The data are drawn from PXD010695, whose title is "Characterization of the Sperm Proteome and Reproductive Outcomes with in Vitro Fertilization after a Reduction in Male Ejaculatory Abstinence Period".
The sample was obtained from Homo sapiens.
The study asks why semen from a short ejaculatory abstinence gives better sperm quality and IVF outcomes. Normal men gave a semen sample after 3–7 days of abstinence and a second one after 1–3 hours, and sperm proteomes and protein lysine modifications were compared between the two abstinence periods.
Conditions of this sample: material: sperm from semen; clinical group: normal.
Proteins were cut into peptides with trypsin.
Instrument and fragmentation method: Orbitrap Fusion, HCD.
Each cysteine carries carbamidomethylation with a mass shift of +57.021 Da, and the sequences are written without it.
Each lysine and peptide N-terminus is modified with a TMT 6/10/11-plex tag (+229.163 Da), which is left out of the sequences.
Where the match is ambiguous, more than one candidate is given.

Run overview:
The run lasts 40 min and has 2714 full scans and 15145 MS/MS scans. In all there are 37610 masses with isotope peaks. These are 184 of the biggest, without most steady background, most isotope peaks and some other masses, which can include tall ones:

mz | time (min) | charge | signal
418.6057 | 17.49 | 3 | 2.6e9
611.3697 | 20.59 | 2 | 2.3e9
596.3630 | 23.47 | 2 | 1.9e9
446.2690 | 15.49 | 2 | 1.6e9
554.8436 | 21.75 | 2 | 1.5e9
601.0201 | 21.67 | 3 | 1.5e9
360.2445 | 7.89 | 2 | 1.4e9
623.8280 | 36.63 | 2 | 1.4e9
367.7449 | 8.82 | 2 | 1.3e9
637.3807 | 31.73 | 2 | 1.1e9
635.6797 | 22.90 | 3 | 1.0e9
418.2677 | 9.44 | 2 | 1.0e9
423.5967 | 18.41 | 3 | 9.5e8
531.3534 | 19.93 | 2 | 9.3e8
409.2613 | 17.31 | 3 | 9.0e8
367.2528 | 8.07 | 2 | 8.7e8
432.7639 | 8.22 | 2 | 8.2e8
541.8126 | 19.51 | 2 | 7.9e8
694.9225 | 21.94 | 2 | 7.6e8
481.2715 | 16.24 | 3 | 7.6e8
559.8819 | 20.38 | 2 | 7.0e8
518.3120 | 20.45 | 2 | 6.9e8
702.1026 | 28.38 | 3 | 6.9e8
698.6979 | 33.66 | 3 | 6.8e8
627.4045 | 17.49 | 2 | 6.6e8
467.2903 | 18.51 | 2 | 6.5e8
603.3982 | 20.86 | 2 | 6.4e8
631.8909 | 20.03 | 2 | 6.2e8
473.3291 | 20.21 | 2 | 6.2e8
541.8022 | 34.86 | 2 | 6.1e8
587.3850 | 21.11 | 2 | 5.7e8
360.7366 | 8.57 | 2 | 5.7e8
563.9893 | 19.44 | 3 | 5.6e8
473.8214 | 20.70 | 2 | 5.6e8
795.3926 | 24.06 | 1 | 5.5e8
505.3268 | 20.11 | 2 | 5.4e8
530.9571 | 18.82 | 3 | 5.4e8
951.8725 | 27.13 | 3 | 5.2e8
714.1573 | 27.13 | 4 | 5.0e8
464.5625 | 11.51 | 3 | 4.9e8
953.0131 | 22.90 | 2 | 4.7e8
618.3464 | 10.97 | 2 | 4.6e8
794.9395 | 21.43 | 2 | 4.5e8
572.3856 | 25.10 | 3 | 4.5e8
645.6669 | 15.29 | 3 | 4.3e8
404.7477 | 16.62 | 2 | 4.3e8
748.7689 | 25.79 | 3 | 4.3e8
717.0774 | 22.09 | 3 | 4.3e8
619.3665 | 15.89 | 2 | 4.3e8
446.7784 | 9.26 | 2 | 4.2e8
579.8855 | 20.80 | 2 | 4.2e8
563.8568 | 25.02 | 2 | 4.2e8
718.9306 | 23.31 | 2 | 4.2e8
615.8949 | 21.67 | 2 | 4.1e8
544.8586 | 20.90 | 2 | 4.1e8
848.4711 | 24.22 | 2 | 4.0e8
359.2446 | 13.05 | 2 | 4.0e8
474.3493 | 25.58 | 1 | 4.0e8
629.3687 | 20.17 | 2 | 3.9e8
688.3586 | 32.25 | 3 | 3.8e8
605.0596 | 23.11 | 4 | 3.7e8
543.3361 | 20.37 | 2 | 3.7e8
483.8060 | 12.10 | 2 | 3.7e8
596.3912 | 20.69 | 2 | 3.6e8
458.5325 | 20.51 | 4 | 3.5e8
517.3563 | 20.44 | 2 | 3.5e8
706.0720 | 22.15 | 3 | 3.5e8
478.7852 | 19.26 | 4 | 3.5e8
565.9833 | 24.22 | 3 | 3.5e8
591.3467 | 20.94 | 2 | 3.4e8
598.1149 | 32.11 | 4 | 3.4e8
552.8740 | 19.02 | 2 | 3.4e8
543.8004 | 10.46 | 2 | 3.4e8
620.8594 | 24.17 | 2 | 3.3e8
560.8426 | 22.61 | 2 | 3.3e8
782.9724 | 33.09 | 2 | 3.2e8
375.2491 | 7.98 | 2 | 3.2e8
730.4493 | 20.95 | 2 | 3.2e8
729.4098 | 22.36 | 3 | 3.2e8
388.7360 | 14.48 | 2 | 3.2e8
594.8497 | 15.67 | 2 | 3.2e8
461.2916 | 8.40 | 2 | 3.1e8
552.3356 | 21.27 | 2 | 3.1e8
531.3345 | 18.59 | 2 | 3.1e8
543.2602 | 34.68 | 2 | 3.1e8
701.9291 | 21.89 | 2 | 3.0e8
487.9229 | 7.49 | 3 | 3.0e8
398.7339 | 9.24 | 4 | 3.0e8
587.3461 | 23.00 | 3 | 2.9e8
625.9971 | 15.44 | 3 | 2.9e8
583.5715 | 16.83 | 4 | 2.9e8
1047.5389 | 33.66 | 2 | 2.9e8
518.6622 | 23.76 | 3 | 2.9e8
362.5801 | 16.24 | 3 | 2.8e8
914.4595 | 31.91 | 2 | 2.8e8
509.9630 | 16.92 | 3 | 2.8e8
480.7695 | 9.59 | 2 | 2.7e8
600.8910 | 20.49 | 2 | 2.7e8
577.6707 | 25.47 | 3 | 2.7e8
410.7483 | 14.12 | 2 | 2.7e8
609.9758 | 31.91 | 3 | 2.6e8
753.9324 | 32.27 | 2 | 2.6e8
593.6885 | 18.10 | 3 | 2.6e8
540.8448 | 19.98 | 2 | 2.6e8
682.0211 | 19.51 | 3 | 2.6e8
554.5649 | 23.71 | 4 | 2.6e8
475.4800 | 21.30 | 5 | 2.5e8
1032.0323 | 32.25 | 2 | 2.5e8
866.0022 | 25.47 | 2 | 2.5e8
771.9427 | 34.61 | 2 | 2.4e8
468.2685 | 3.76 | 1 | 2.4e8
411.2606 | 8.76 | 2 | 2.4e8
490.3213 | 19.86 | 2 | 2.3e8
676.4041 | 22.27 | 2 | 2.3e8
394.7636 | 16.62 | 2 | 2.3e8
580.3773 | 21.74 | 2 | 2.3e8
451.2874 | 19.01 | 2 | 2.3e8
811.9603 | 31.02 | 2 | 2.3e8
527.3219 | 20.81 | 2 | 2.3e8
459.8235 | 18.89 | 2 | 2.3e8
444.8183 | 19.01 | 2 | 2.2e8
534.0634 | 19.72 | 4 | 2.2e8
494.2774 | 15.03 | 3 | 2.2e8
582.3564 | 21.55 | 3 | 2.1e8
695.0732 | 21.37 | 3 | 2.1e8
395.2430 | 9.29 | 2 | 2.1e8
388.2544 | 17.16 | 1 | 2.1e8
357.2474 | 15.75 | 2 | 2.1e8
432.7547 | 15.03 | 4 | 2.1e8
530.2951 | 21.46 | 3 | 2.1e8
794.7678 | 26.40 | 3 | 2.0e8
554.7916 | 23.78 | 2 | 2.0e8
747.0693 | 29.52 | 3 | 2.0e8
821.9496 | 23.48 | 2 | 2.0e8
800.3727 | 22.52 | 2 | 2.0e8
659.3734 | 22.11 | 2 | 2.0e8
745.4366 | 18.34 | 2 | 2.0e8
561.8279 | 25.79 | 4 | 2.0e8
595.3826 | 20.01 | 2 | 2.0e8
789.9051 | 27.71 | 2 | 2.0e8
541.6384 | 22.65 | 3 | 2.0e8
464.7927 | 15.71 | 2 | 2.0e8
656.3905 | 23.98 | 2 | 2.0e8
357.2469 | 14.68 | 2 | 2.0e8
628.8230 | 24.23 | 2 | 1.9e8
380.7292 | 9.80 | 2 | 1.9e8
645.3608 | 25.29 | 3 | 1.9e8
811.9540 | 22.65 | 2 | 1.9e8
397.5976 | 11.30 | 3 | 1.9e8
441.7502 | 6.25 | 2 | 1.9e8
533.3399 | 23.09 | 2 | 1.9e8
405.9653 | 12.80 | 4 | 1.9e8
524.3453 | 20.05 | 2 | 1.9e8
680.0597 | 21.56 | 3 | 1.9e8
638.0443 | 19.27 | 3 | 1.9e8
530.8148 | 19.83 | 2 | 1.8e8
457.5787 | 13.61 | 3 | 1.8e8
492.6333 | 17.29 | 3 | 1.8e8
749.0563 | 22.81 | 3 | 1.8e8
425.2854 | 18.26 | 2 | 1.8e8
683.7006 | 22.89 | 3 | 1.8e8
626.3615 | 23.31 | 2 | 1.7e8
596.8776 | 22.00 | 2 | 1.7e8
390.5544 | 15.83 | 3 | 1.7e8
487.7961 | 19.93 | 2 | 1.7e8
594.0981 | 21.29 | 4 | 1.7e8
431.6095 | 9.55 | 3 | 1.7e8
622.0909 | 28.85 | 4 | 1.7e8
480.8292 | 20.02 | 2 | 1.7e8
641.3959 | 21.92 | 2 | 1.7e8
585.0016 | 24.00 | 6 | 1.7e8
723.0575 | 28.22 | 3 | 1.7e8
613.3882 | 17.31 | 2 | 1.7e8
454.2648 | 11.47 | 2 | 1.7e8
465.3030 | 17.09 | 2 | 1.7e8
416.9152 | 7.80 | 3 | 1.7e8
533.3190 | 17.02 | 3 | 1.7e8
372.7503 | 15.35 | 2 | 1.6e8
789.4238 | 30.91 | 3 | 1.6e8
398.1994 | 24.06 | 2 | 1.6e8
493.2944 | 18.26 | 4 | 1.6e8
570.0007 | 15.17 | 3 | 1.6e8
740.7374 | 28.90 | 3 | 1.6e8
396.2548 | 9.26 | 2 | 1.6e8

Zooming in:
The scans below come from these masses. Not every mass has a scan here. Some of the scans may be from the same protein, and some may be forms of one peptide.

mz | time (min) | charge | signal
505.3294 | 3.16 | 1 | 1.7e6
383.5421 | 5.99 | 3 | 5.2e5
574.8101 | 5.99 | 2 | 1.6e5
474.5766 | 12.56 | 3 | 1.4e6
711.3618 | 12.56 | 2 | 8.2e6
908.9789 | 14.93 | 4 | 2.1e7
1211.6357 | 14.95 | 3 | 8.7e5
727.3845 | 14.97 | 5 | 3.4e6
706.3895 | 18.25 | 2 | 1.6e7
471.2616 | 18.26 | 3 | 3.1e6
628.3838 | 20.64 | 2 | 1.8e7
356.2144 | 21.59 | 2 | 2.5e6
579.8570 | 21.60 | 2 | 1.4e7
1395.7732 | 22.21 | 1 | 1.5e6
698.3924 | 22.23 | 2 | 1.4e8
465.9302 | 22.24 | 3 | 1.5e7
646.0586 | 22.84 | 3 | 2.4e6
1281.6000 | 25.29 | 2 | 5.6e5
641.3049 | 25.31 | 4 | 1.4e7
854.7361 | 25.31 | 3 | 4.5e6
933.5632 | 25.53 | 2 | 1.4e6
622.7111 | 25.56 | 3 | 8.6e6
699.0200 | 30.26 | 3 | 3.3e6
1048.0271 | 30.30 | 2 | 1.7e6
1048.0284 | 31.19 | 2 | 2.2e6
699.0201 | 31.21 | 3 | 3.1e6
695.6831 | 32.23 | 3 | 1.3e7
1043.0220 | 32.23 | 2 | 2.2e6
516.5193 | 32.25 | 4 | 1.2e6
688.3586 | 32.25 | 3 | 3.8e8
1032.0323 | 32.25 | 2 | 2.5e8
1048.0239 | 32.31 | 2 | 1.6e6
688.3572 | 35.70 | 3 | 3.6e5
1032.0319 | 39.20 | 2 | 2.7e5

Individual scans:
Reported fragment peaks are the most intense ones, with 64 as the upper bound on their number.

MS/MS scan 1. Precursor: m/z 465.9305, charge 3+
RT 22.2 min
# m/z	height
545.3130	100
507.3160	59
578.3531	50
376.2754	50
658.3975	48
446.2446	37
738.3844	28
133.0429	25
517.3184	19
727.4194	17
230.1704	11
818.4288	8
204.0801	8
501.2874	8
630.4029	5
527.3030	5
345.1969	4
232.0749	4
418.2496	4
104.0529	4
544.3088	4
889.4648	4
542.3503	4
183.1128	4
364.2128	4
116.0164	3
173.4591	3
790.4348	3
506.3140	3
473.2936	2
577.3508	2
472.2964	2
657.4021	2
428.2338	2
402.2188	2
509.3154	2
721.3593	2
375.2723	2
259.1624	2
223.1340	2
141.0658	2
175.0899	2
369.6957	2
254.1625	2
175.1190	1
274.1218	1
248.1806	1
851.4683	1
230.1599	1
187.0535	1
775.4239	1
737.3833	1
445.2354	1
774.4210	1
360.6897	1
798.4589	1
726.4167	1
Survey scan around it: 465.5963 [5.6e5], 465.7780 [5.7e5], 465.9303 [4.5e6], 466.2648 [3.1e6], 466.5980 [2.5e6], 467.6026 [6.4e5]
Peak assignments: 376.28 = y1; 507.32 = y2; 254.16 = y2^2+; 578.35 = y3; 738.38 = y4; 369.70 = y4^2+; 851.47 = y5; 345.20 = b1; 446.24 = b2; 545.31 = b3; 658.40 = b4; 818.43 = b5; 889.46 = b6; 721.36 = y4-17; 428.23 = b2-18; 527.30 = b3-18; 418.25 = a2; 517.32 = a3; 630.40 = a4; 790.43 = a5; 204.08 = int. CA-28; 232.07 = int. CA; 274.12 = int. IC; 104.05 = immonium M; 133.04 = immonium C(cam); 230.17 = intact tag
Candidate peptides:
#1 DTVICAMK, probability 99%
Protein: Sperm acrosome membrane-associated protein 3 (SPACA3, Q8IXA5)

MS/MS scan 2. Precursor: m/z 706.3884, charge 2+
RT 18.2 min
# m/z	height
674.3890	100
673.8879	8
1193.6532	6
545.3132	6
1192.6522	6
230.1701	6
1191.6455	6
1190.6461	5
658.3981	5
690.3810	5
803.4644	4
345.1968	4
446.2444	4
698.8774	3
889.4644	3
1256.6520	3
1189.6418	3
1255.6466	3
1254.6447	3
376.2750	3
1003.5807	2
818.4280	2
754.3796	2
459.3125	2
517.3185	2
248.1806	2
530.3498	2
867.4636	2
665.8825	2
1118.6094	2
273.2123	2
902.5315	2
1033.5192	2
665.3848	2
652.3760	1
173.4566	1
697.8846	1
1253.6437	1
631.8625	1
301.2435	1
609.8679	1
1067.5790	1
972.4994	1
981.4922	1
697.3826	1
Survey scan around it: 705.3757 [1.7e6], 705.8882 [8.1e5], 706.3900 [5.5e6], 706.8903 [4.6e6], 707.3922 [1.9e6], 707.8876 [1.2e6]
Against scan 1, the neutral mass is about 15.99 Da heavier. The peaks in common include that scan's b1, b2, b3, b4, b5, b6 and y1. Shifted by that mass: scan 1's y4 to 754.38, y5 to 867.46.
Peak assignments: 376.28 = y1; 754.38 = y4; 867.46 = y5; 1067.58 = y7; 345.20 = b1; 446.24 = b2; 545.31 = b3; 658.40 = b4; 818.43 = b5; 889.46 = b6; 459.31 = y2-64; 530.35 = y3-64; 690.38 = y4-64; 803.46 = y5-64; 902.53 = y6-64; 1003.58 = y7-64; 972.50 = b7-64; 517.32 = a3; 674.39 = precursor-64^2+; 697.38 = precursor-18^2+; 230.17 = intact tag; 697.88 = precursor-18^2+ 13C
Candidate peptides:
#1 DTVICAM[+15.9949]K, probability 99%
Protein: Sperm acrosome membrane-associated protein 3 (SPACA3, Q8IXA5)

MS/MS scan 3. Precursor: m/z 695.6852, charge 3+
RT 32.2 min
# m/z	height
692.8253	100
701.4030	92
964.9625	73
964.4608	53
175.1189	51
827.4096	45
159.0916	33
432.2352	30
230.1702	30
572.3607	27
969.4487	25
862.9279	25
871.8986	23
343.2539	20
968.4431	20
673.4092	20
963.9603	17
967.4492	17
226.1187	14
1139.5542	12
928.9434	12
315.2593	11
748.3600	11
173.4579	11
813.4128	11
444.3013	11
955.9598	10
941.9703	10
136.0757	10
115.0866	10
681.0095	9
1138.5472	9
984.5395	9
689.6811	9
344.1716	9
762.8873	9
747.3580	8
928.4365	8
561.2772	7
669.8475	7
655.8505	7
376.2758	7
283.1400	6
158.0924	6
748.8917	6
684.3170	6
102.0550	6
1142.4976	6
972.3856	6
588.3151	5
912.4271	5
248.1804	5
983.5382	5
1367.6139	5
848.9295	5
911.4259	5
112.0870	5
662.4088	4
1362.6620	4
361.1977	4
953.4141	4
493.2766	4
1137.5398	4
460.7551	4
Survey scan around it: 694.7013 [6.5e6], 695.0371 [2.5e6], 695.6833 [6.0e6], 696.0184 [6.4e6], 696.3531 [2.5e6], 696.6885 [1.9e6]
Peak assignments: 175.12 = y1; 361.20 = y2; 432.24 = y3; 561.28 = y4; 747.36 = y5; 967.45 = y7; 1137.54 = y9; 1362.66 = y11; 871.90 = y14^2+; 343.25 = b1; 444.30 = b2; 572.36 = b3; 158.09 = y1-17; 344.17 = y2-17; 315.26 = a1; 689.68 = precursor-18^3+; 283.14 = int. PQG; 102.06 = immonium E; 112.09 = immonium R-17; 136.08 = immonium Y; 159.09 = immonium W; 230.17 = intact tag
Candidate peptides:
#1 ITQEPQGLGYWEAWR with a sodium ion in place of a proton (+21.982 Da); the site is not settled, probability 90%
Protein: Sperm acrosome membrane-associated protein 3 (SPACA3, Q8IXA5)

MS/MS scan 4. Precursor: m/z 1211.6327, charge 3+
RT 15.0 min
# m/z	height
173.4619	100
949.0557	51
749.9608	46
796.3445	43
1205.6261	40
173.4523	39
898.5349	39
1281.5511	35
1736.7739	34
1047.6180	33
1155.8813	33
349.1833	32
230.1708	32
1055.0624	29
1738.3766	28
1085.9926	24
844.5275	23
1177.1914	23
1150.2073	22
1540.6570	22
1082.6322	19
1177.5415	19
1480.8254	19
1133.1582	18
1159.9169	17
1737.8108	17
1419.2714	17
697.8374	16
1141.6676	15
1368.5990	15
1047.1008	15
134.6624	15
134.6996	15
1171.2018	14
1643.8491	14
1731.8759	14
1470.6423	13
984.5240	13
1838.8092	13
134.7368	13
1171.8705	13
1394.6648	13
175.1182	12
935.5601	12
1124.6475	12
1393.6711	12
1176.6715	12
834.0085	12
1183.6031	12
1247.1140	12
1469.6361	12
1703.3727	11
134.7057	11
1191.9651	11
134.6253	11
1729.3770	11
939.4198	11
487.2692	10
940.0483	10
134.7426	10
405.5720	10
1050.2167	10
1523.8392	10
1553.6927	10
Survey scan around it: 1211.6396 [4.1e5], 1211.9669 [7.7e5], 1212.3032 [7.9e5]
Peak assignments: 175.12 = y1; 349.18 = y3; 796.34 = y8; 1281.55 = y13; 1368.60 = y14; 1469.64 = y15; 1540.66 = y16; 1736.77 = y18; 487.27 = b2; 844.53 = b3; 1141.67 = b6; 749.96 = b7^2+; 834.01 = b9^2+; 898.53 = b10^2+; 949.06 = b11^2+; 1047.10 = b13^2+; 1082.63 = b14^2+; 1133.16 = b15^2+; 1176.67 = b16^2+; 1419.27 = b21^2+; 1124.65 = b6-17; 940.05 = b11-18^2+; 1205.63 = precursor-18^3+; 230.17 = intact tag; 1470.64 = y15 13C
Candidate peptides:
#1 QEKPAEKPAETPVATSPTATDSTSGDSSR, probability 99%
Protein: UV excision repair protein RAD23 homolog B (RAD23B, P54727)

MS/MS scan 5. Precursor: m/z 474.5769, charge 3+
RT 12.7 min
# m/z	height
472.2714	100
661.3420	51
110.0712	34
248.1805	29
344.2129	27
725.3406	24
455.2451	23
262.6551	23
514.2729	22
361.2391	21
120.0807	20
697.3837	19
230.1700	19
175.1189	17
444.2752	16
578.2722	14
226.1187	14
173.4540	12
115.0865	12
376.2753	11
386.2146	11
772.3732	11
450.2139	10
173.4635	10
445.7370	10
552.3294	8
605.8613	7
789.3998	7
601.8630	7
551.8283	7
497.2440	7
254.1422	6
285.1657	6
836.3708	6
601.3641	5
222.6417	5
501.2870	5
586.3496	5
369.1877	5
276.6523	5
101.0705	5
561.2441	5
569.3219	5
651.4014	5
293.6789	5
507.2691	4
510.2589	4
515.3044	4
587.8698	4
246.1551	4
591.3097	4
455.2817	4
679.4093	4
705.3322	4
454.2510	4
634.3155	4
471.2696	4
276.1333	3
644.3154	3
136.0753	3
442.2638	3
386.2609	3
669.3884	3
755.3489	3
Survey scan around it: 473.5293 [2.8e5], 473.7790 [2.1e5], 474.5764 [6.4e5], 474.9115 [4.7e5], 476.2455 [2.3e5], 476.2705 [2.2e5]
Peak assignments: 175.12 = y1; 450.21 = y3; 578.27 = y4; 725.34 = y5; 344.21 = b1; 472.27 = b2; 569.32 = b3; 697.38 = b4; 386.21 = y3-64; 514.27 = y4-64; 561.24 = y4-17; 661.34 = y5-64; 789.40 = y6-64; 836.37 = y6-17; 455.25 = b2-17; 444.28 = a2; 669.39 = a4; 101.07 = immonium Q; 120.08 = immonium F; 230.17 = intact tag
Candidate peptides:
#1 NQPQFQQM[+15.9949]R, probability 99%
Protein: UV excision repair protein RAD23 homolog B (RAD23B, P54727)

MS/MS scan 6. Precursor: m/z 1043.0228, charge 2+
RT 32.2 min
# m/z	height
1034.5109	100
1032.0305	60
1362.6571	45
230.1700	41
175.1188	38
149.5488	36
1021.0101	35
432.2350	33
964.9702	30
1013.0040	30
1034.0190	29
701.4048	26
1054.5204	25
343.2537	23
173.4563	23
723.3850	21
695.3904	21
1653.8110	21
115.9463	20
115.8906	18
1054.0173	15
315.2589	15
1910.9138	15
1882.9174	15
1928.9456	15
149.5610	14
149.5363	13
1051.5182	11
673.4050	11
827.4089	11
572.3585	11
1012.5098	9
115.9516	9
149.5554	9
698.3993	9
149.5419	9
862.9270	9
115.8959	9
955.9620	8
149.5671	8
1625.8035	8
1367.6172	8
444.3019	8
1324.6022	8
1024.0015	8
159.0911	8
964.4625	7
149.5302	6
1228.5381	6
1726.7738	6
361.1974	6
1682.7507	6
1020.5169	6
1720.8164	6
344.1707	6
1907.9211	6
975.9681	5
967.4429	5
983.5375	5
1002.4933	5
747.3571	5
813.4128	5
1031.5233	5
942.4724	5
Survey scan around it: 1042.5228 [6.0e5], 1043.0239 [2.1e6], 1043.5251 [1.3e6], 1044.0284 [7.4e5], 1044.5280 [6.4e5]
Same neutral mass as scan 3, in a different charge state and at about the same time. Recurring here: scan 3's b2, b3, y1, y2, y3, y5, y7 and y11.
Peak assignments: 175.12 = y1; 361.20 = y2; 432.24 = y3; 747.36 = y5; 967.44 = y7; 1362.66 = y11; 343.25 = b1; 444.30 = b2; 572.36 = b3; 723.39 = b4; 1653.81 = b12; 1910.91 = b14; 344.17 = y2-17; 315.26 = a1; 695.39 = a4; 1625.80 = a12; 1882.92 = a14; 1034.02 = precursor-18^2+; 1034.51 = precursor-17^2+; 159.09 = immonium W; 230.17 = intact tag
Candidate peptides:
#1 ITQEPQGLGYWEAWR with a sodium ion in place of a proton (+21.982 Da) (unlocalised), probability 90%
Protein: Sperm acrosome membrane-associated protein 3 (SPACA3, Q8IXA5)

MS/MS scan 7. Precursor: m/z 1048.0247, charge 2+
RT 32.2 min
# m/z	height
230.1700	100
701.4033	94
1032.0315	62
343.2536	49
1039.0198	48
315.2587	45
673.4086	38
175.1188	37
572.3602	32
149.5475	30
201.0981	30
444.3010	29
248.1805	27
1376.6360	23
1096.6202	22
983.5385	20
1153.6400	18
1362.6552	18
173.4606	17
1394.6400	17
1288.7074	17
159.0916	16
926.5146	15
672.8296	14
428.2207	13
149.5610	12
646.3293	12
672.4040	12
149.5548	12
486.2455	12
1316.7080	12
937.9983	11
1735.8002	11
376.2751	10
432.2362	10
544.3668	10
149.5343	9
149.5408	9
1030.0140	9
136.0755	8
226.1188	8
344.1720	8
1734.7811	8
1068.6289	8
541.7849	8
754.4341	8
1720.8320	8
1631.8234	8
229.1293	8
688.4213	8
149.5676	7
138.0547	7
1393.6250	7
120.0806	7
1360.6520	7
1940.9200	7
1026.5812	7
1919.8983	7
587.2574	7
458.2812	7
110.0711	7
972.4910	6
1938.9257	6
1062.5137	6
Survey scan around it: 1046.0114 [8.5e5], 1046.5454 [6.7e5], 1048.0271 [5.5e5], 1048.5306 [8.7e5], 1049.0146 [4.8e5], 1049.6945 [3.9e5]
Relative to scan 3, this peptide measures about 10.00 Da heavier. The peaks in common include that scan's b1, b2, b3, y1 and y3.
Peak assignments: 175.12 = y1; 432.24 = y3; 1394.64 = y11; 343.25 = b1; 444.30 = b2; 572.36 = b3; 701.40 = b4; 926.51 = b6; 983.54 = b7; 1096.62 = b8; 1153.64 = b9; 1316.71 = b10; 344.17 = y2-17; 1376.64 = y11-18; 1734.78 = y14-18; 315.26 = a1; 544.37 = a3; 673.41 = a4; 1068.63 = a8; 1288.71 = a10; 1039.02 = precursor-18^2+; 226.12 = int. PQ; 136.08 = immonium Y; 159.09 = immonium W; 230.17 = intact tag
Candidate peptides:
#1 ITQEPQGLGYW[+31.9898]EAWR, probability 85%
Protein: Sperm acrosome membrane-associated protein 3 (SPACA3, Q8IXA5)

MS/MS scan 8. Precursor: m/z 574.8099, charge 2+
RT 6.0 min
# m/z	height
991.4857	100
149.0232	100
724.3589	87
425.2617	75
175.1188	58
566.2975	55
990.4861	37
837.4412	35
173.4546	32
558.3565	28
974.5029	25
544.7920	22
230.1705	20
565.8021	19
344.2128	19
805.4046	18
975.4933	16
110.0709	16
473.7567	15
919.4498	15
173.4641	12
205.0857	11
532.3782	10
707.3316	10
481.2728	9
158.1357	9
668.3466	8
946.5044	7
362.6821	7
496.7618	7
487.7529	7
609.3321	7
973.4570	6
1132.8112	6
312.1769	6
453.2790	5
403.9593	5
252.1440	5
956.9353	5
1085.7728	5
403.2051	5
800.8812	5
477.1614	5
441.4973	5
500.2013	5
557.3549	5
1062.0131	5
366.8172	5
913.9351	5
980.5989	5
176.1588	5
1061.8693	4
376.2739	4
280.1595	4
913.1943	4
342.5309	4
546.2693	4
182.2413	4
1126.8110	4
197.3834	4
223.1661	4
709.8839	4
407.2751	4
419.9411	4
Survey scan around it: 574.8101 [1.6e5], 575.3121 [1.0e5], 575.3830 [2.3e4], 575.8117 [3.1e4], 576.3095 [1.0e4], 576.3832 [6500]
Peak assignments: 175.12 = y1; 312.18 = y2; 425.26 = y3; 668.35 = y5; 805.40 = y6; 403.21 = y6^2+; 344.21 = b1; 481.27 = b2; 609.33 = b3; 724.36 = b4; 362.68 = b4^2+; 837.44 = b5; 974.50 = b6; 487.75 = b6^2+; 707.33 = b4-17; 453.28 = a2; 946.50 = a6; 565.80 = precursor-18^2+; 566.30 = precursor-17^2+; 110.07 = immonium H; 230.17 = intact tag
Candidate peptides:
#1 NHQDLHR, probability 99%
Protein: Protein FAM107B (FAM107B, Q9H098)

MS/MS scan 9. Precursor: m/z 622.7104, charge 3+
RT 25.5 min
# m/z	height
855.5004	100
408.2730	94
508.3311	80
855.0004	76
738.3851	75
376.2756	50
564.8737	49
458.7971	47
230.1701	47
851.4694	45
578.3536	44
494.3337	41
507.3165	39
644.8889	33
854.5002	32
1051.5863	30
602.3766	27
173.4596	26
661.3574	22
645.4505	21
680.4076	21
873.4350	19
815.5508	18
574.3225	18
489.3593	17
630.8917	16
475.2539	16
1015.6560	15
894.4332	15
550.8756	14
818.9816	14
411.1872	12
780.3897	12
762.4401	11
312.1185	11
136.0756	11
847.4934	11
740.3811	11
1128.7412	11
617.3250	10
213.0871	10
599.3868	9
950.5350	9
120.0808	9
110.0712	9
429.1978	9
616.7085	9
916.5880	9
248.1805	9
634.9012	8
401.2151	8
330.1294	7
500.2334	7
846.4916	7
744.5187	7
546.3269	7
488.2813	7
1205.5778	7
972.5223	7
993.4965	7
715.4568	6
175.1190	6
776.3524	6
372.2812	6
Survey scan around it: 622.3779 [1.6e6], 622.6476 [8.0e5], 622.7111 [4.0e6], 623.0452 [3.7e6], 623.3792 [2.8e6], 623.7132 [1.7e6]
Against scan 1, the neutral mass is about 470.34 Da heavier. The peaks in common include scan 1's y1, y2, y3, y4 and y5. Shifted by that mass: that scan's b2 to 916.59 (b4 here), b3 to 1015.66 (b5 here), b4 to 1128.74 (b6 here).
Peak assignments: 376.28 = y1; 507.32 = y2; 578.35 = y3; 738.39 = y4; 851.47 = y5; 950.54 = y6; 1051.59 = y7; 762.44 = y9^2+; 408.27 = b3^2+; 916.59 = b4; 458.80 = b4^2+; 1015.66 = b5; 508.33 = b5^2+; 1128.74 = b6; 564.87 = b6^2+; 644.89 = b7^2+; 680.41 = b8^2+; 616.71 = precursor-18^3+; 230.17 = intact tag
Candidate peptides:
#1 LKDTVICAMK, probability 99%
Protein: Sperm acrosome membrane-associated protein 3 (SPACA3, Q8IXA5)

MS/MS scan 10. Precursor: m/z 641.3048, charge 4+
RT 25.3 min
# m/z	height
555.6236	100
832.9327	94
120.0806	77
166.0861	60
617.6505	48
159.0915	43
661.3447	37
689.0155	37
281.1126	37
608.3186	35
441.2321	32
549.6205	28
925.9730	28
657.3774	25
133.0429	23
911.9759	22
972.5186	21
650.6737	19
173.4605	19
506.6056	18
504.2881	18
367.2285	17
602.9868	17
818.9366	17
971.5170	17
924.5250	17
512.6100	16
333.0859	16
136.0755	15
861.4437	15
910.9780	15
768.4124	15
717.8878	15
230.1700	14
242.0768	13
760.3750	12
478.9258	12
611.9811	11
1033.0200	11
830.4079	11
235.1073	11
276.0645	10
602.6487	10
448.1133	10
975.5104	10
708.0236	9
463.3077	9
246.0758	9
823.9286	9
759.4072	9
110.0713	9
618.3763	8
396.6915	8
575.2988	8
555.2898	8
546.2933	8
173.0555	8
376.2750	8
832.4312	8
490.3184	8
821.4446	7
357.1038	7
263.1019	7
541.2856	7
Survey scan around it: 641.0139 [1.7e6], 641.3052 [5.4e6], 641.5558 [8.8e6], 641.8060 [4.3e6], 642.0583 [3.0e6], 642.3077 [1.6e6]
Peak assignments: 166.09 = y1; 281.11 = y2; 367.23 = b1; 504.29 = b2; 396.69 = b4^2+; 661.34 = b7^2+; 441.23 = b7^3+; 717.89 = b8^2+; 478.93 = b8^3+; 768.41 = b9^2+; 512.61 = b9^3+; 832.93 = b10^2+; 555.62 = b10^3+; 925.97 = b11^2+; 617.65 = b11^3+; 975.51 = b12^2+; 650.67 = b12^3+; 1033.02 = b13^2+; 689.02 = b13^3+; 708.02 = b14^3+; 263.10 = y2-18; 759.41 = b9-18^2+; 823.93 = b10-18^2+; 173.06 = int. DG; 276.06 = int. CD; 333.09 = int. DGC; 448.11 = int. DGCD; 110.07 = immonium H; 120.08 = immonium F; 133.04 = immonium C(cam); 159.09 = immonium W; 230.17 = intact tag
Candidate peptides:
#1 HHCQGKDLTEWVDGCDF, probability 99%
Protein: Sperm acrosome membrane-associated protein 3 (SPACA3, Q8IXA5)

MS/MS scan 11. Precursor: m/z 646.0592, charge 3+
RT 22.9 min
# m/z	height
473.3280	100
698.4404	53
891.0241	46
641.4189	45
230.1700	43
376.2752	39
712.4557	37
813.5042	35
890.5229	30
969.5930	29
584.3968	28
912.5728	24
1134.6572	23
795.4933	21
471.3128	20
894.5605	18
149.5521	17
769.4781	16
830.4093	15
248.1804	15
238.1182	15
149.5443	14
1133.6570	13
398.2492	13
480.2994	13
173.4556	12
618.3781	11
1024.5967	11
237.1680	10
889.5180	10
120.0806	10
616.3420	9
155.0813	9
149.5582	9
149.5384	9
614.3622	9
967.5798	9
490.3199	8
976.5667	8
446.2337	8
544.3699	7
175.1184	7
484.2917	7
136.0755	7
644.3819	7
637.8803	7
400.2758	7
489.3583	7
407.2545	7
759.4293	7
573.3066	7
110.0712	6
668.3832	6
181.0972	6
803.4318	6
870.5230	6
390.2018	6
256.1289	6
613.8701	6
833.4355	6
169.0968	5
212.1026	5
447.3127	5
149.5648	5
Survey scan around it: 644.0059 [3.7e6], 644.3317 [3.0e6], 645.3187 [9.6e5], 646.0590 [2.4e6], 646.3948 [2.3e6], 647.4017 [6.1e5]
Peak assignments: 376.28 = y1; 473.33 = y2; 237.17 = y2^2+; 544.37 = y3; 641.42 = y4; 698.44 = y5; 769.48 = y6; 870.52 = y7; 967.58 = y8; 484.29 = y8^2+; 1024.60 = y9; 400.28 = b2; 471.31 = b3; 584.40 = b4; 712.46 = b5; 813.50 = b6; 912.57 = b7; 969.59 = b8; 668.38 = y12-17^2+; 795.49 = b6-18; 894.56 = b7-18; 155.08 = int. GP; 169.10 = int. PA; 238.12 = int. GPT-18; 256.13 = int. GPT; 230.17 = intact tag
Candidate peptides:
#1 VAALQTVGPTAGPAPK, probability 99%
Protein: Uncharacterized protein KIAA2013 (KIAA2013, Q8IYS2)

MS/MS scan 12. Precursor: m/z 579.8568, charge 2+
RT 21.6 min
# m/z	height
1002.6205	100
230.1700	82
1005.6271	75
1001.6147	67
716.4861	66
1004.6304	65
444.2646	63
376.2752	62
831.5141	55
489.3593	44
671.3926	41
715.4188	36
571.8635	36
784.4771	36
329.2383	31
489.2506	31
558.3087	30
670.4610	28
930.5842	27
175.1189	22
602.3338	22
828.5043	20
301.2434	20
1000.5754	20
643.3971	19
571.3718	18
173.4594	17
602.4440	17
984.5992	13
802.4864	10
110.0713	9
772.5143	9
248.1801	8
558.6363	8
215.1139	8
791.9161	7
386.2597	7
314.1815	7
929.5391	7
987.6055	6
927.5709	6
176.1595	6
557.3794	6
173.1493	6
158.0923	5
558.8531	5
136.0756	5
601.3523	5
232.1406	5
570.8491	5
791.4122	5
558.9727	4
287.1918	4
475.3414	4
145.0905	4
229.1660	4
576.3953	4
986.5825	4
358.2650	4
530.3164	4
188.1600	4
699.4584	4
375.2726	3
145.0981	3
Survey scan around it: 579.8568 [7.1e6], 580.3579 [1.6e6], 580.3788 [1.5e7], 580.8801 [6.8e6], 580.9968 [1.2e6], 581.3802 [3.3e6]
Peak assignments: 175.12 = y1; 232.14 = y2; 557.38 = y5; 670.46 = y6; 287.19 = b1; 489.25 = b3; 602.33 = b4; 715.42 = b5; 828.50 = b6; 927.57 = b7; 984.60 = b8; 158.09 = y1-17; 215.11 = y2-17; 314.18 = y3-17; 570.85 = precursor-18^2+; 230.17 = intact tag
Candidate peptides:
#1 GSDIIIVGR, probability 99%
Protein: Uridine 5'-monophosphate synthase (UMPS, P11172)

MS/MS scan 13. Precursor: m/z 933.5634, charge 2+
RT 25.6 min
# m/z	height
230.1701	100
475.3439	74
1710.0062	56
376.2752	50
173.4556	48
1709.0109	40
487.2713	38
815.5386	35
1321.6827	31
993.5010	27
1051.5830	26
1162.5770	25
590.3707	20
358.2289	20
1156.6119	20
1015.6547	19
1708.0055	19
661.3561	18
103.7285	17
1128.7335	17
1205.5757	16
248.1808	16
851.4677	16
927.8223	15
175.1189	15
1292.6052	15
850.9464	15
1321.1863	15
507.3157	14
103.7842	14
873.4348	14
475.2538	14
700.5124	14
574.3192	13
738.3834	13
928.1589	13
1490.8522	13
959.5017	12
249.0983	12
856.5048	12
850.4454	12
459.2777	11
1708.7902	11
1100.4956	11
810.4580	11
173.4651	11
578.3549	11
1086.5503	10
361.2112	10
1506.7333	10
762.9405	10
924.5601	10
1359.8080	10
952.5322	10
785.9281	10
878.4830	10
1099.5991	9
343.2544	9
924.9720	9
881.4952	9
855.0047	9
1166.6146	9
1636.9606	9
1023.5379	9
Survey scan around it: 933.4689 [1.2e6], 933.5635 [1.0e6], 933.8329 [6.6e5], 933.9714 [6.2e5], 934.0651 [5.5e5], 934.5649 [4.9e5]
The same neutral mass as scan 9, in a different charge state and at about the same time. The peaks in common include scan 9's b5, b6, y1, y2, y3, y4, y5 and y7.
Peak assignments: 376.28 = y1; 507.32 = y2; 578.35 = y3; 738.38 = y4; 851.47 = y5; 1051.58 = y7; 1166.61 = y8; 343.25 = b1; 700.51 = b2; 815.54 = b3; 1015.65 = b5; 1128.73 = b6; 1359.81 = b8; 1490.85 = b9; 924.56 = precursor-18^2+; 230.17 = intact tag
Candidate peptides:
#1 LKDTVICAMK, probability 99%
Protein: Sperm acrosome membrane-associated protein 3 (SPACA3, Q8IXA5)

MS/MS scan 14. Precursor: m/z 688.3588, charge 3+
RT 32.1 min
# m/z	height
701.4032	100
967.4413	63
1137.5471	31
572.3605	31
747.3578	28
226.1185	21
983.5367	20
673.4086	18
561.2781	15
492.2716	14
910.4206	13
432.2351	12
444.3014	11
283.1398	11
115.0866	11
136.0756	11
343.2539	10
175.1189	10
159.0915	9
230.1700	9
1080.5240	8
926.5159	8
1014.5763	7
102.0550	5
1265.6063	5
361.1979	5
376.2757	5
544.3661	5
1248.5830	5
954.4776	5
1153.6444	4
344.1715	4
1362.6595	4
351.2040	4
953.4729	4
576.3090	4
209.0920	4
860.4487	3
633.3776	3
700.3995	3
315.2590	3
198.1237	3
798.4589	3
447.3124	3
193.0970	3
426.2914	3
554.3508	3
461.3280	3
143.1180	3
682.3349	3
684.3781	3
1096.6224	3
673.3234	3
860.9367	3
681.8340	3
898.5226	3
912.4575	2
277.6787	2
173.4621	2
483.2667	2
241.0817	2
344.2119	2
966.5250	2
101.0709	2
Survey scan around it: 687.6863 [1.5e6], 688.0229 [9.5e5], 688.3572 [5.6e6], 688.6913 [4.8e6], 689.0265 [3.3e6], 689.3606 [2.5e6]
Compared with scan 6, the neutral mass is about 21.98 Da lighter. The peaks in common include that scan's b2, b3, y1, y2, y3, y5, y7 and y11. Shifted by that mass: that scan's b4 to 701.40.
Peak assignments: 175.12 = y1; 361.20 = y2; 432.24 = y3; 561.28 = y4; 747.36 = y5; 910.42 = y6; 967.44 = y7; 1080.52 = y8; 1137.55 = y9; 1265.61 = y10; 1362.66 = y11; 681.83 = y11^2+; 343.25 = b1; 444.30 = b2; 572.36 = b3; 701.40 = b4; 798.46 = b5; 926.52 = b6; 983.54 = b7; 1096.62 = b8; 1153.64 = b9; 344.17 = y2-17; 1248.58 = y10-17; 673.32 = y11-17^2+; 426.29 = b2-18; 554.35 = b3-18; 684.38 = b4-17; 315.26 = a1; 544.37 = a3; 673.41 = a4; 898.52 = a6; 198.12 = int. PQ-28; 226.12 = int. PQ; 283.14 = int. PQG; 101.07 = immonium Q; 102.06 = immonium E; 136.08 = immonium Y; 159.09 = immonium W; 230.17 = intact tag; 682.33 = y11^2+ 13C
Candidate peptides:
#1 ITQEPQGLGYWEAWR, probability 99%
Protein: Sperm acrosome membrane-associated protein 3 (SPACA3, Q8IXA5)

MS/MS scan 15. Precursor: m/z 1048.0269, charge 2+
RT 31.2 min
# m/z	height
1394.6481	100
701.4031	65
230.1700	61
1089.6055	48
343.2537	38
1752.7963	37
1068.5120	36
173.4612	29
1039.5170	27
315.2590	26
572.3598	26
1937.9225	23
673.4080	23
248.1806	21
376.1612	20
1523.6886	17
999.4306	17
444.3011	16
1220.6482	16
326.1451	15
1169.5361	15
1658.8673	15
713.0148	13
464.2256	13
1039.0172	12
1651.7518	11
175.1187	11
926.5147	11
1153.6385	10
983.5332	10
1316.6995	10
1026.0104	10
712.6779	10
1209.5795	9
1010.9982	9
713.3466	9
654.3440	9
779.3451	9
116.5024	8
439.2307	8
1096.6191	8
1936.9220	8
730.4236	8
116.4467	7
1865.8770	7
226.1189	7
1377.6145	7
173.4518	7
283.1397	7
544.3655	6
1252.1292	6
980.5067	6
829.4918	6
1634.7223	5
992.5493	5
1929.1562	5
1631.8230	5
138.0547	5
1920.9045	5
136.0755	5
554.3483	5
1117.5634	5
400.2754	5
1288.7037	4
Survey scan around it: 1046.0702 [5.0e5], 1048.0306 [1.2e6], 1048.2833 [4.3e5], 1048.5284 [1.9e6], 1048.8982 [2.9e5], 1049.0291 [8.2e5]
Same precursor as scan 7. A modification may sit on another residue here, which would move the fragments between the two sites. Recurring here: that scan's b4, b6, b7, b8, b9, b10, y1 and y11.
Peak assignments: 175.12 = y1; 464.23 = y3; 779.35 = y5; 999.43 = y7; 1169.54 = y9; 1394.65 = y11; 1523.69 = y12; 1651.75 = y13; 1752.80 = y14; 343.25 = b1; 444.30 = b2; 572.36 = b3; 701.40 = b4; 926.51 = b6; 983.53 = b7; 1096.62 = b8; 1153.64 = b9; 1316.70 = b10; 1631.82 = b12; 376.16 = y2-17; 1377.61 = y11-17; 1634.72 = y13-17; 554.35 = b3-18; 315.26 = a1; 544.37 = a3; 673.41 = a4; 1288.70 = a10; 1039.02 = precursor-18^2+; 1039.52 = precursor-17^2+; 226.12 = int. PQ; 283.14 = int. PQG; 136.08 = immonium Y; 230.17 = intact tag
Candidate peptides:
#1 ITQEPQGLGYWEAW[+31.9898]R, probability 90%
Protein: Sperm acrosome membrane-associated protein 3 (SPACA3, Q8IXA5)

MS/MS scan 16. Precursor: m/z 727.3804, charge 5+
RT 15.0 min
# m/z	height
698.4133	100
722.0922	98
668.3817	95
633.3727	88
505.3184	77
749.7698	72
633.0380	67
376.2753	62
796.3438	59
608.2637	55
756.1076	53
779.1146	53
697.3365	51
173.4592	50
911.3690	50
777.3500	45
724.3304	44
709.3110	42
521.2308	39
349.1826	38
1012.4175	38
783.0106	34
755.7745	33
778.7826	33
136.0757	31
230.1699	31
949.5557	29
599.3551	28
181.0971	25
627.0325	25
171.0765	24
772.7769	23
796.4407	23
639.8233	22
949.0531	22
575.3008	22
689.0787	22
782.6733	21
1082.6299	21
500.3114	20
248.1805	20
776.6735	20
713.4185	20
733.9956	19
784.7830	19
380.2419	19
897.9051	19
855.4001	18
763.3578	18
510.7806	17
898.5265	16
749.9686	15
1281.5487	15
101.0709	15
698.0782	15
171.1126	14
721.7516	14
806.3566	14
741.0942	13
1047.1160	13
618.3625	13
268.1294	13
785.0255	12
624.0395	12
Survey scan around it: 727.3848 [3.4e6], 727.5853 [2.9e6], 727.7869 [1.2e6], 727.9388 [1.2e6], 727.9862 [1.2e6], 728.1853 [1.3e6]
The same neutral mass as scan 4, in a different charge state and at about the same time. Recurring here: that scan's b7^2+, b10^2+, b11^2+, b13^2+, b14^2+, y3, y8 and y13.
Peak assignments: 349.18 = y3; 521.23 = y5; 608.26 = y6; 709.31 = y7; 796.34 = y8; 911.37 = y9; 1012.42 = y10; 1281.55 = y13; 749.97 = b7^2+; 500.31 = b7^3+; 898.53 = b10^2+; 599.36 = b10^3+; 949.05 = b11^2+; 633.04 = b11^3+; 1047.12 = b13^2+; 698.41 = b13^3+; 1082.63 = b14^2+; 722.09 = b14^3+; 755.77 = b15^3+; 784.78 = b16^3+; 101.07 = immonium Q; 230.17 = intact tag; 633.37 = b11^3+ 13C; 756.11 = b15^3+ 13C; 949.56 = b11^2+ 13C
Candidate peptides:
#1 QEKPAEKPAETPVATSPTATDSTSGDSSR, probability 99%
Protein: UV excision repair protein RAD23 homolog B (RAD23B, P54727)

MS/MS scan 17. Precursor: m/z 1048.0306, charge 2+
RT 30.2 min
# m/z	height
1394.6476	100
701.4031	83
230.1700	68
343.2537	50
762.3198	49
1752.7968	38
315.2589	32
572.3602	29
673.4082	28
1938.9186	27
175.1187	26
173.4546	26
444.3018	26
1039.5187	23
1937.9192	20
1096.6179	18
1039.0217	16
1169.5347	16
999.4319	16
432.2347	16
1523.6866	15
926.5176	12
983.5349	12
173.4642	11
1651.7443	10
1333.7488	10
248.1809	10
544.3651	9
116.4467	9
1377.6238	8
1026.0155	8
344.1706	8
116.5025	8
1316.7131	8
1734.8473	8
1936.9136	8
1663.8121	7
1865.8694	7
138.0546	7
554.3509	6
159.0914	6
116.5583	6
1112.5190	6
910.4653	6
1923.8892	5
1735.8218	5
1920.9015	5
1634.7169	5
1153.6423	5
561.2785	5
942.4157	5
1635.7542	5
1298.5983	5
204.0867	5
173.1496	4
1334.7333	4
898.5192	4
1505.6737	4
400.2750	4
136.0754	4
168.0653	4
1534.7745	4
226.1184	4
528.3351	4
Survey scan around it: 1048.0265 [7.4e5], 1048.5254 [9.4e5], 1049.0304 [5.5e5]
Same precursor as scan 15. A modification may sit on another residue here, which would move the fragments between the two sites. Recurring here: that scan's b10, y1, y7, y9, y11, y12, y13 and y14.
Peak assignments: 175.12 = y1; 432.23 = y3; 561.28 = y4; 942.42 = y6; 999.43 = y7; 1112.52 = y8; 1169.53 = y9; 1394.65 = y11; 1523.69 = y12; 1651.74 = y13; 1752.80 = y14; 343.25 = b1; 444.30 = b2; 572.36 = b3; 701.40 = b4; 926.52 = b6; 983.53 = b7; 1096.62 = b8; 1153.64 = b9; 1316.71 = b10; 1534.77 = b11; 1663.81 = b12; 1734.85 = b13; 344.17 = y2-17; 762.32 = y5-17; 1377.62 = y11-17; 1505.67 = y12-18; 1634.72 = y13-17; 554.35 = b3-18; 315.26 = a1; 544.37 = a3; 673.41 = a4; 898.52 = a6; 1039.02 = precursor-18^2+; 1039.52 = precursor-17^2+; 226.12 = int. PQ; 136.08 = immonium Y; 159.09 = immonium W; 230.17 = intact tag
Candidate peptides:
#1 ITQEPQGLGYW[+31.9898]EAWR, probability 90%
Protein: Sperm acrosome membrane-associated protein 3 (SPACA3, Q8IXA5)

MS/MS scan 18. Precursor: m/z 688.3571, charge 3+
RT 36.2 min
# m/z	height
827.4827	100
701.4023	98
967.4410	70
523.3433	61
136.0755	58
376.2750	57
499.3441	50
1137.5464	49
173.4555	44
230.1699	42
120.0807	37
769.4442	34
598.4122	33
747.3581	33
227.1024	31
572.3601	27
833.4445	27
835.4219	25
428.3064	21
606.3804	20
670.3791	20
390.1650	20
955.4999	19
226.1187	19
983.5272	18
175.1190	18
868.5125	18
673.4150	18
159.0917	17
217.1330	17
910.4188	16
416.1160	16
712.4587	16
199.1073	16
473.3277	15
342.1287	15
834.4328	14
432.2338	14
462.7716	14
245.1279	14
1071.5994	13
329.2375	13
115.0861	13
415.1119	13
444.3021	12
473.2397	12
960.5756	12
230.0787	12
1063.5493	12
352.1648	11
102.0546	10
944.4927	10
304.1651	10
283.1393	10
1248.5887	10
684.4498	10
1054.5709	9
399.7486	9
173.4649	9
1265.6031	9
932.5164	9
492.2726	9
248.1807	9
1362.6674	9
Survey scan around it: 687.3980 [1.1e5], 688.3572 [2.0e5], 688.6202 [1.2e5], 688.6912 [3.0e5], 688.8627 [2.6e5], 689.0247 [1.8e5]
The same precursor as scan 14, but 4 min later. Shared peaks include scan 14's y1, y3, y5, y6, y7, y9, y10 and y11.
Peak assignments: 175.12 = y1; 432.23 = y3; 747.36 = y5; 910.42 = y6; 967.44 = y7; 1137.55 = y9; 1265.60 = y10; 1362.67 = y11; 444.30 = b2; 572.36 = b3; 701.40 = b4; 983.53 = b7; 1248.59 = y10-17; 283.14 = int. PQG; 102.05 = immonium E; 136.08 = immonium Y; 159.09 = immonium W; 230.17 = intact tag
Candidate peptides:
#1 ITQEPQGLGYWEAWR, probability 99%
Protein: Sperm acrosome membrane-associated protein 3 (SPACA3, Q8IXA5)
Likely also present: VVAVNDPFIDPEYMVYM[+15.9949]FK, charge 4, m/z 688.61; its peaks: 376.28 = y1; 428.31 = b2; 499.34 = b3; 523.34 = y2; 598.41 = b4; 670.38 = y3; 712.46 = b5; 827.48 = b6; 833.44 = y4; 932.52 = y5; 1063.55 = y6; 1071.60 = b8

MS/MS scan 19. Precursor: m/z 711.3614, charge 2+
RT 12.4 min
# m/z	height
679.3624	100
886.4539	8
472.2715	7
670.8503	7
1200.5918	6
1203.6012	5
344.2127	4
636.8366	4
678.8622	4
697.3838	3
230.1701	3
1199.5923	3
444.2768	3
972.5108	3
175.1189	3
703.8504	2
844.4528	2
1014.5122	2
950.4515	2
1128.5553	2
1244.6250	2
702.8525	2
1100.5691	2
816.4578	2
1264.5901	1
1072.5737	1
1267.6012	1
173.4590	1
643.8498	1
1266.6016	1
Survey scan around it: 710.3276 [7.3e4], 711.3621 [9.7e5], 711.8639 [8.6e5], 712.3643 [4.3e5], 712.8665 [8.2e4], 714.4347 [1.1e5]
The same neutral mass as scan 5, in a different charge state and at about the same time. Shared peaks include that scan's b1, b2, b4 and y1.
Peak assignments: 175.12 = y1; 950.45 = y7; 344.21 = b1; 472.27 = b2; 697.38 = b4; 844.45 = b5; 972.51 = b6; 1100.57 = b7; 886.45 = y7-64; 1014.51 = y8-64; 444.28 = a2; 816.46 = a5; 1072.57 = a7; 679.36 = precursor-64^2+; 702.85 = precursor-17^2+; 230.17 = intact tag
Candidate peptides:
#1 NQPQFQQM[+15.9949]R, probability 99%
Protein: UV excision repair protein RAD23 homolog B (RAD23B, P54727)

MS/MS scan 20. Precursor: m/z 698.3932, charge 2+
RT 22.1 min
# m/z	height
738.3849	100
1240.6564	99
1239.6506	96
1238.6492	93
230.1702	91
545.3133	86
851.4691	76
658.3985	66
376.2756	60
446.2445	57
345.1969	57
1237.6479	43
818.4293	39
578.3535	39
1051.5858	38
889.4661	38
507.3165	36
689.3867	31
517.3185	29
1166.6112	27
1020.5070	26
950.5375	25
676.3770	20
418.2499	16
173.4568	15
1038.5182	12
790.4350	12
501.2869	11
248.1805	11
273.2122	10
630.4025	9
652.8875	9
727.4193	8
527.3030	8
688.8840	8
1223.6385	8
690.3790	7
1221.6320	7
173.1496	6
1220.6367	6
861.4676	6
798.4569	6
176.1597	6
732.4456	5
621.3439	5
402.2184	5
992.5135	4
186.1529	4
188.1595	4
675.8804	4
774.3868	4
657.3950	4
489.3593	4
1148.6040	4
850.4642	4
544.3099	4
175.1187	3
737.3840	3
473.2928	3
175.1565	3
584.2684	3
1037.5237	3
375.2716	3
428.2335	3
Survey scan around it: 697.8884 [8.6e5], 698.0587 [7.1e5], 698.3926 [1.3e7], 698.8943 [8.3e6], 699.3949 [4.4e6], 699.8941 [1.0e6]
The same neutral mass as scan 1, in a different charge state and at about the same time. Shared peaks include that scan's b4, b5, b6, y1, y2, y3, y4 and y5.
Peak assignments: 376.28 = y1; 507.32 = y2; 578.35 = y3; 738.38 = y4; 851.47 = y5; 950.54 = y6; 1051.59 = y7; 345.20 = b1; 446.24 = b2; 545.31 = b3; 658.40 = b4; 818.43 = b5; 889.47 = b6; 1020.51 = b7; 428.23 = b2-18; 527.30 = b3-18; 418.25 = a2; 517.32 = a3; 630.40 = a4; 790.44 = a5; 861.47 = a6; 992.51 = a7; 689.39 = precursor-18^2+; 230.17 = intact tag
Candidate peptides:
#1 DTVICAMK, probability 99%
Protein: Sperm acrosome membrane-associated protein 3 (SPACA3, Q8IXA5)

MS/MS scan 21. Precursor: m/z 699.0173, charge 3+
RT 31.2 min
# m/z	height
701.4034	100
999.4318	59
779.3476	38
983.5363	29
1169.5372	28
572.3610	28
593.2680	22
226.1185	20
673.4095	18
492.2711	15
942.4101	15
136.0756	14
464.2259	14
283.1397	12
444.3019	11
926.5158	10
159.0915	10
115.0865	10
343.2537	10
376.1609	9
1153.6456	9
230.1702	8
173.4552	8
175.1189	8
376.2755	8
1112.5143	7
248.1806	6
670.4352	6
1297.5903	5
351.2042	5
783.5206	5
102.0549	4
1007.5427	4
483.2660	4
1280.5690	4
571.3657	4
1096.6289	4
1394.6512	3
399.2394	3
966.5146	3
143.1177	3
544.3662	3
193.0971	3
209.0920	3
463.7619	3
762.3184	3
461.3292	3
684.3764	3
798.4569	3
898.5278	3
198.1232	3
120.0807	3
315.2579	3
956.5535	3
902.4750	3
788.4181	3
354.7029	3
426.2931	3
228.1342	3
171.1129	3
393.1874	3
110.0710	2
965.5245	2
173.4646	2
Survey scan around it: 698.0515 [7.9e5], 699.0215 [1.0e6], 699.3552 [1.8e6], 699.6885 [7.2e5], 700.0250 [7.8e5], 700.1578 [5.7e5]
Same neutral mass as scan 7, in a different charge state. A modification may sit on another residue here, which would move the fragments between the two sites. The peaks in common include that scan's b3, b4, b6, b7, b8, b9, y1 and y11.
Peak assignments: 175.12 = y1; 393.19 = y2; 464.23 = y3; 593.27 = y4; 779.35 = y5; 942.41 = y6; 999.43 = y7; 1112.51 = y8; 1169.54 = y9; 1297.59 = y10; 1394.65 = y11; 343.25 = b1; 444.30 = b2; 572.36 = b3; 701.40 = b4; 798.46 = b5; 926.52 = b6; 983.54 = b7; 1096.63 = b8; 1153.65 = b9; 376.16 = y2-17; 762.32 = y5-17; 1280.57 = y10-17; 426.29 = b2-18; 684.38 = b4-17; 965.52 = b7-18; 966.51 = b7-17; 315.26 = a1; 544.37 = a3; 673.41 = a4; 143.12 = int. GL-28; 171.11 = int. GL; 198.12 = int. PQ-28; 226.12 = int. PQ; 228.13 = int. GLG; 283.14 = int. PQG; 102.05 = immonium E; 136.08 = immonium Y; 159.09 = immonium W; 230.17 = intact tag
Candidate peptides:
#1 ITQEPQGLGYWEAW[+31.9898]R, probability 90%
Protein: Sperm acrosome membrane-associated protein 3 (SPACA3, Q8IXA5)

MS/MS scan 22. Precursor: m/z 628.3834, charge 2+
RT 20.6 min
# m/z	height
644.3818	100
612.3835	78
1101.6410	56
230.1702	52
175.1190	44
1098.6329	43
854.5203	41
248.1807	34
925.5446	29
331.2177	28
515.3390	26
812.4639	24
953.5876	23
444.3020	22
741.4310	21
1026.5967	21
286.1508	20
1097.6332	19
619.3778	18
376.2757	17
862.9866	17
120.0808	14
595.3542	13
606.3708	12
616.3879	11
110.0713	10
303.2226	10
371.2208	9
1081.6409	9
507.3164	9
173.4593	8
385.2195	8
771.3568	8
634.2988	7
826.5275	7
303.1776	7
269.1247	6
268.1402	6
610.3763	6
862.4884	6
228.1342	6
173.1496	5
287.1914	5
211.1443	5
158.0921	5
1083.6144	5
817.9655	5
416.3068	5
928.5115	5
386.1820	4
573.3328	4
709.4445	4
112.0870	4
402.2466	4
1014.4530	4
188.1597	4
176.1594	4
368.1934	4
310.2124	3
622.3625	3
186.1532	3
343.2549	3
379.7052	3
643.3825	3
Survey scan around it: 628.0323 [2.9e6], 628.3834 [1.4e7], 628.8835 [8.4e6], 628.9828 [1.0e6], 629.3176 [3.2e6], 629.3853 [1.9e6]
Peak assignments: 175.12 = y1; 303.18 = y2; 402.25 = y3; 612.38 = y5; 371.22 = y6^2+; 812.46 = y7; 925.54 = y8; 331.22 = b1; 444.30 = b2; 515.34 = b3; 644.38 = b4; 741.43 = b5; 854.52 = b6; 953.59 = b7; 1081.64 = b8; 158.09 = y1-17; 286.15 = y2-17; 385.22 = y3-17; 595.35 = y5-17; 303.22 = a1; 416.31 = a2; 616.39 = a4; 826.53 = a6; 619.38 = precursor-18^2+; 211.14 = int. PL; 228.13 = int. VQ; 310.21 = int. PLV; 112.09 = immonium R-17; 230.17 = intact tag
Candidate peptides:
#1 TLAEPLVQR, probability 99%
Protein: Doublecortin domain-containing protein 2C (DCDC2C, A8MYV0)
Likely also present: VHEYLGWHADCIR, charge 3, m/z 628.99; its peaks: 634.30 = y5; 771.36 = y6; 928.51 = b6; 1014.45 = y8

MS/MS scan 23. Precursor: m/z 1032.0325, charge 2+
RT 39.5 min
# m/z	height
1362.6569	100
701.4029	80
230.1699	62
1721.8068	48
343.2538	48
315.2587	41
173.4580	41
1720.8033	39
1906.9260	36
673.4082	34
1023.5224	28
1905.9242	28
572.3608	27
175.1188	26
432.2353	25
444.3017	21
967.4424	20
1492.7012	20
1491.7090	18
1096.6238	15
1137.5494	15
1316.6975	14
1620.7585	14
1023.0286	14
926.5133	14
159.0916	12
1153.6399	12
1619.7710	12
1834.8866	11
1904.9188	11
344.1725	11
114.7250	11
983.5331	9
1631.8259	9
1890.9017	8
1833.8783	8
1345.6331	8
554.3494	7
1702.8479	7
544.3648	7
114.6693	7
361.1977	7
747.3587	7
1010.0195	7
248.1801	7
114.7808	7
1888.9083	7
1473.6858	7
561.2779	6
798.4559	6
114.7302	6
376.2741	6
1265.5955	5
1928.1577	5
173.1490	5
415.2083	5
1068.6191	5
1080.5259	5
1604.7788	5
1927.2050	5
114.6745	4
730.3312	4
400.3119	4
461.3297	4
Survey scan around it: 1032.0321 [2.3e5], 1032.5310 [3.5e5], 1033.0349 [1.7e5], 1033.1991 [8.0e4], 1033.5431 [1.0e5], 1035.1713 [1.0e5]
The same neutral mass as scan 18, at another charge, but 3 min later. The peaks in common include scan 18's b7, y1, y3, y5, y7, y9, y10 and y11.
Peak assignments: 175.12 = y1; 361.20 = y2; 432.24 = y3; 561.28 = y4; 747.36 = y5; 967.44 = y7; 1080.53 = y8; 1137.55 = y9; 1265.60 = y10; 1362.66 = y11; 1491.71 = y12; 1619.77 = y13; 1720.80 = y14; 343.25 = b1; 444.30 = b2; 572.36 = b3; 701.40 = b4; 798.46 = b5; 926.51 = b6; 983.53 = b7; 1096.62 = b8; 1153.64 = b9; 1316.70 = b10; 1631.83 = b12; 1702.85 = b13; 344.17 = y2-17; 415.21 = y3-17; 730.33 = y5-17; 1345.63 = y11-17; 1473.69 = y12-18; 554.35 = b3-18; 315.26 = a1; 544.36 = a3; 673.41 = a4; 1068.62 = a8; 1023.03 = precursor-18^2+; 1023.52 = precursor-17^2+; 159.09 = immonium W; 230.17 = intact tag; 1492.70 = y12 13C; 1721.81 = y14 13C
Candidate peptides:
#1 ITQEPQGLGYWEAWR, probability 99%
Protein: Sperm acrosome membrane-associated protein 3 (SPACA3, Q8IXA5)

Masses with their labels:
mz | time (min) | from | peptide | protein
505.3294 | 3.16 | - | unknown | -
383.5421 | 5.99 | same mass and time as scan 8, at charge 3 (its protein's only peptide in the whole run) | NHQDLHR | FAM107B (rests on one peptide)
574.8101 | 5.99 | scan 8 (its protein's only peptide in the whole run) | NHQDLHR | FAM107B (rests on one peptide)
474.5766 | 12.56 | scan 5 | NQPQFQQM[+15.9949]R | RAD23B
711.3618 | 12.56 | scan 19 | NQPQFQQM[+15.9949]R | RAD23B
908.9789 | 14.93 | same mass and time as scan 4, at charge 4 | QEKPAEKPAETPVATSPTATDSTSGDSSR | RAD23B
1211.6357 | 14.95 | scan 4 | QEKPAEKPAETPVATSPTATDSTSGDSSR | RAD23B
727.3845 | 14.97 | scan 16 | QEKPAEKPAETPVATSPTATDSTSGDSSR | RAD23B
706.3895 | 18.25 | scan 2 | DTVICAM[+15.9949]K | SPACA3
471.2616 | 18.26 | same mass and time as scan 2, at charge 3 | DTVICAM[+15.9949]K | SPACA3
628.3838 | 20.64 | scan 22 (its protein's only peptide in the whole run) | TLAEPLVQR | DCDC2C (rests on one peptide)
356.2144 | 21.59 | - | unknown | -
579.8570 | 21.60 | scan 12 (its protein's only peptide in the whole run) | GSDIIIVGR | UMPS (rests on one peptide)
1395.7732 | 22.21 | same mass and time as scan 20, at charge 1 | DTVICAMK | SPACA3
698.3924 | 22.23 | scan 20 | DTVICAMK | SPACA3
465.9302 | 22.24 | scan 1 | DTVICAMK | SPACA3
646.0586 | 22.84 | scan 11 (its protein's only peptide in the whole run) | VAALQTVGPTAGPAPK | KIAA2013 (rests on one peptide)
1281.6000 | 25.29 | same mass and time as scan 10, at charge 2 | HHCQGKDLTEWVDGCDF | SPACA3
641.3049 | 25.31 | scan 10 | HHCQGKDLTEWVDGCDF | SPACA3
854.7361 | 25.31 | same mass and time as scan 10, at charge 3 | HHCQGKDLTEWVDGCDF | SPACA3
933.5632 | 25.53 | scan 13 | LKDTVICAMK | SPACA3
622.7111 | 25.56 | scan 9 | LKDTVICAMK | SPACA3
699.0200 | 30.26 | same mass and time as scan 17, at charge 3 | ITQEPQGLGYW[+31.9898]EAWR | SPACA3
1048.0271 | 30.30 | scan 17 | ITQEPQGLGYW[+31.9898]EAWR | SPACA3
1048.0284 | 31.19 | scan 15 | ITQEPQGLGYWEAW[+31.9898]R | SPACA3
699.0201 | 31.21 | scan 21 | ITQEPQGLGYWEAW[+31.9898]R | SPACA3
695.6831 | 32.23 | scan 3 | ITQEPQGLGYWEAWR with a sodium ion in place of a proton (+21.982 Da) (unlocalised) | SPACA3
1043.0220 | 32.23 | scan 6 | ITQEPQGLGYWEAWR with a sodium ion in place of a proton (+21.982 Da); the site is not settled | SPACA3
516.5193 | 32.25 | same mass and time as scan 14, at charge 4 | ITQEPQGLGYWEAWR | SPACA3
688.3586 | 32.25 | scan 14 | ITQEPQGLGYWEAWR | SPACA3
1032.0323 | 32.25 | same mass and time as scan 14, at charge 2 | ITQEPQGLGYWEAWR | SPACA3
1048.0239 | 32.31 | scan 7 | ITQEPQGLGYW[+31.9898]EAWR | SPACA3
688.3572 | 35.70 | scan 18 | ITQEPQGLGYWEAWR | SPACA3
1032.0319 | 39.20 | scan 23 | ITQEPQGLGYWEAWR | SPACA3

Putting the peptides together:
- Scans 1, 2, 3, 6, 7, 9, 10, 13, 14, 15, 17, 18, 20, 21 and 23: 4 peptides of Sperm acrosome membrane-associated protein 3 (SPACA3, Q8IXA5). These scans cover residues 174-215 of its 215 residues.
- Scans 4, 5, 16 and 19: 2 peptides of UV excision repair protein RAD23 homolog B (RAD23B, P54727). These scans cover residues 145-173 and 281-289 of its 409 residues.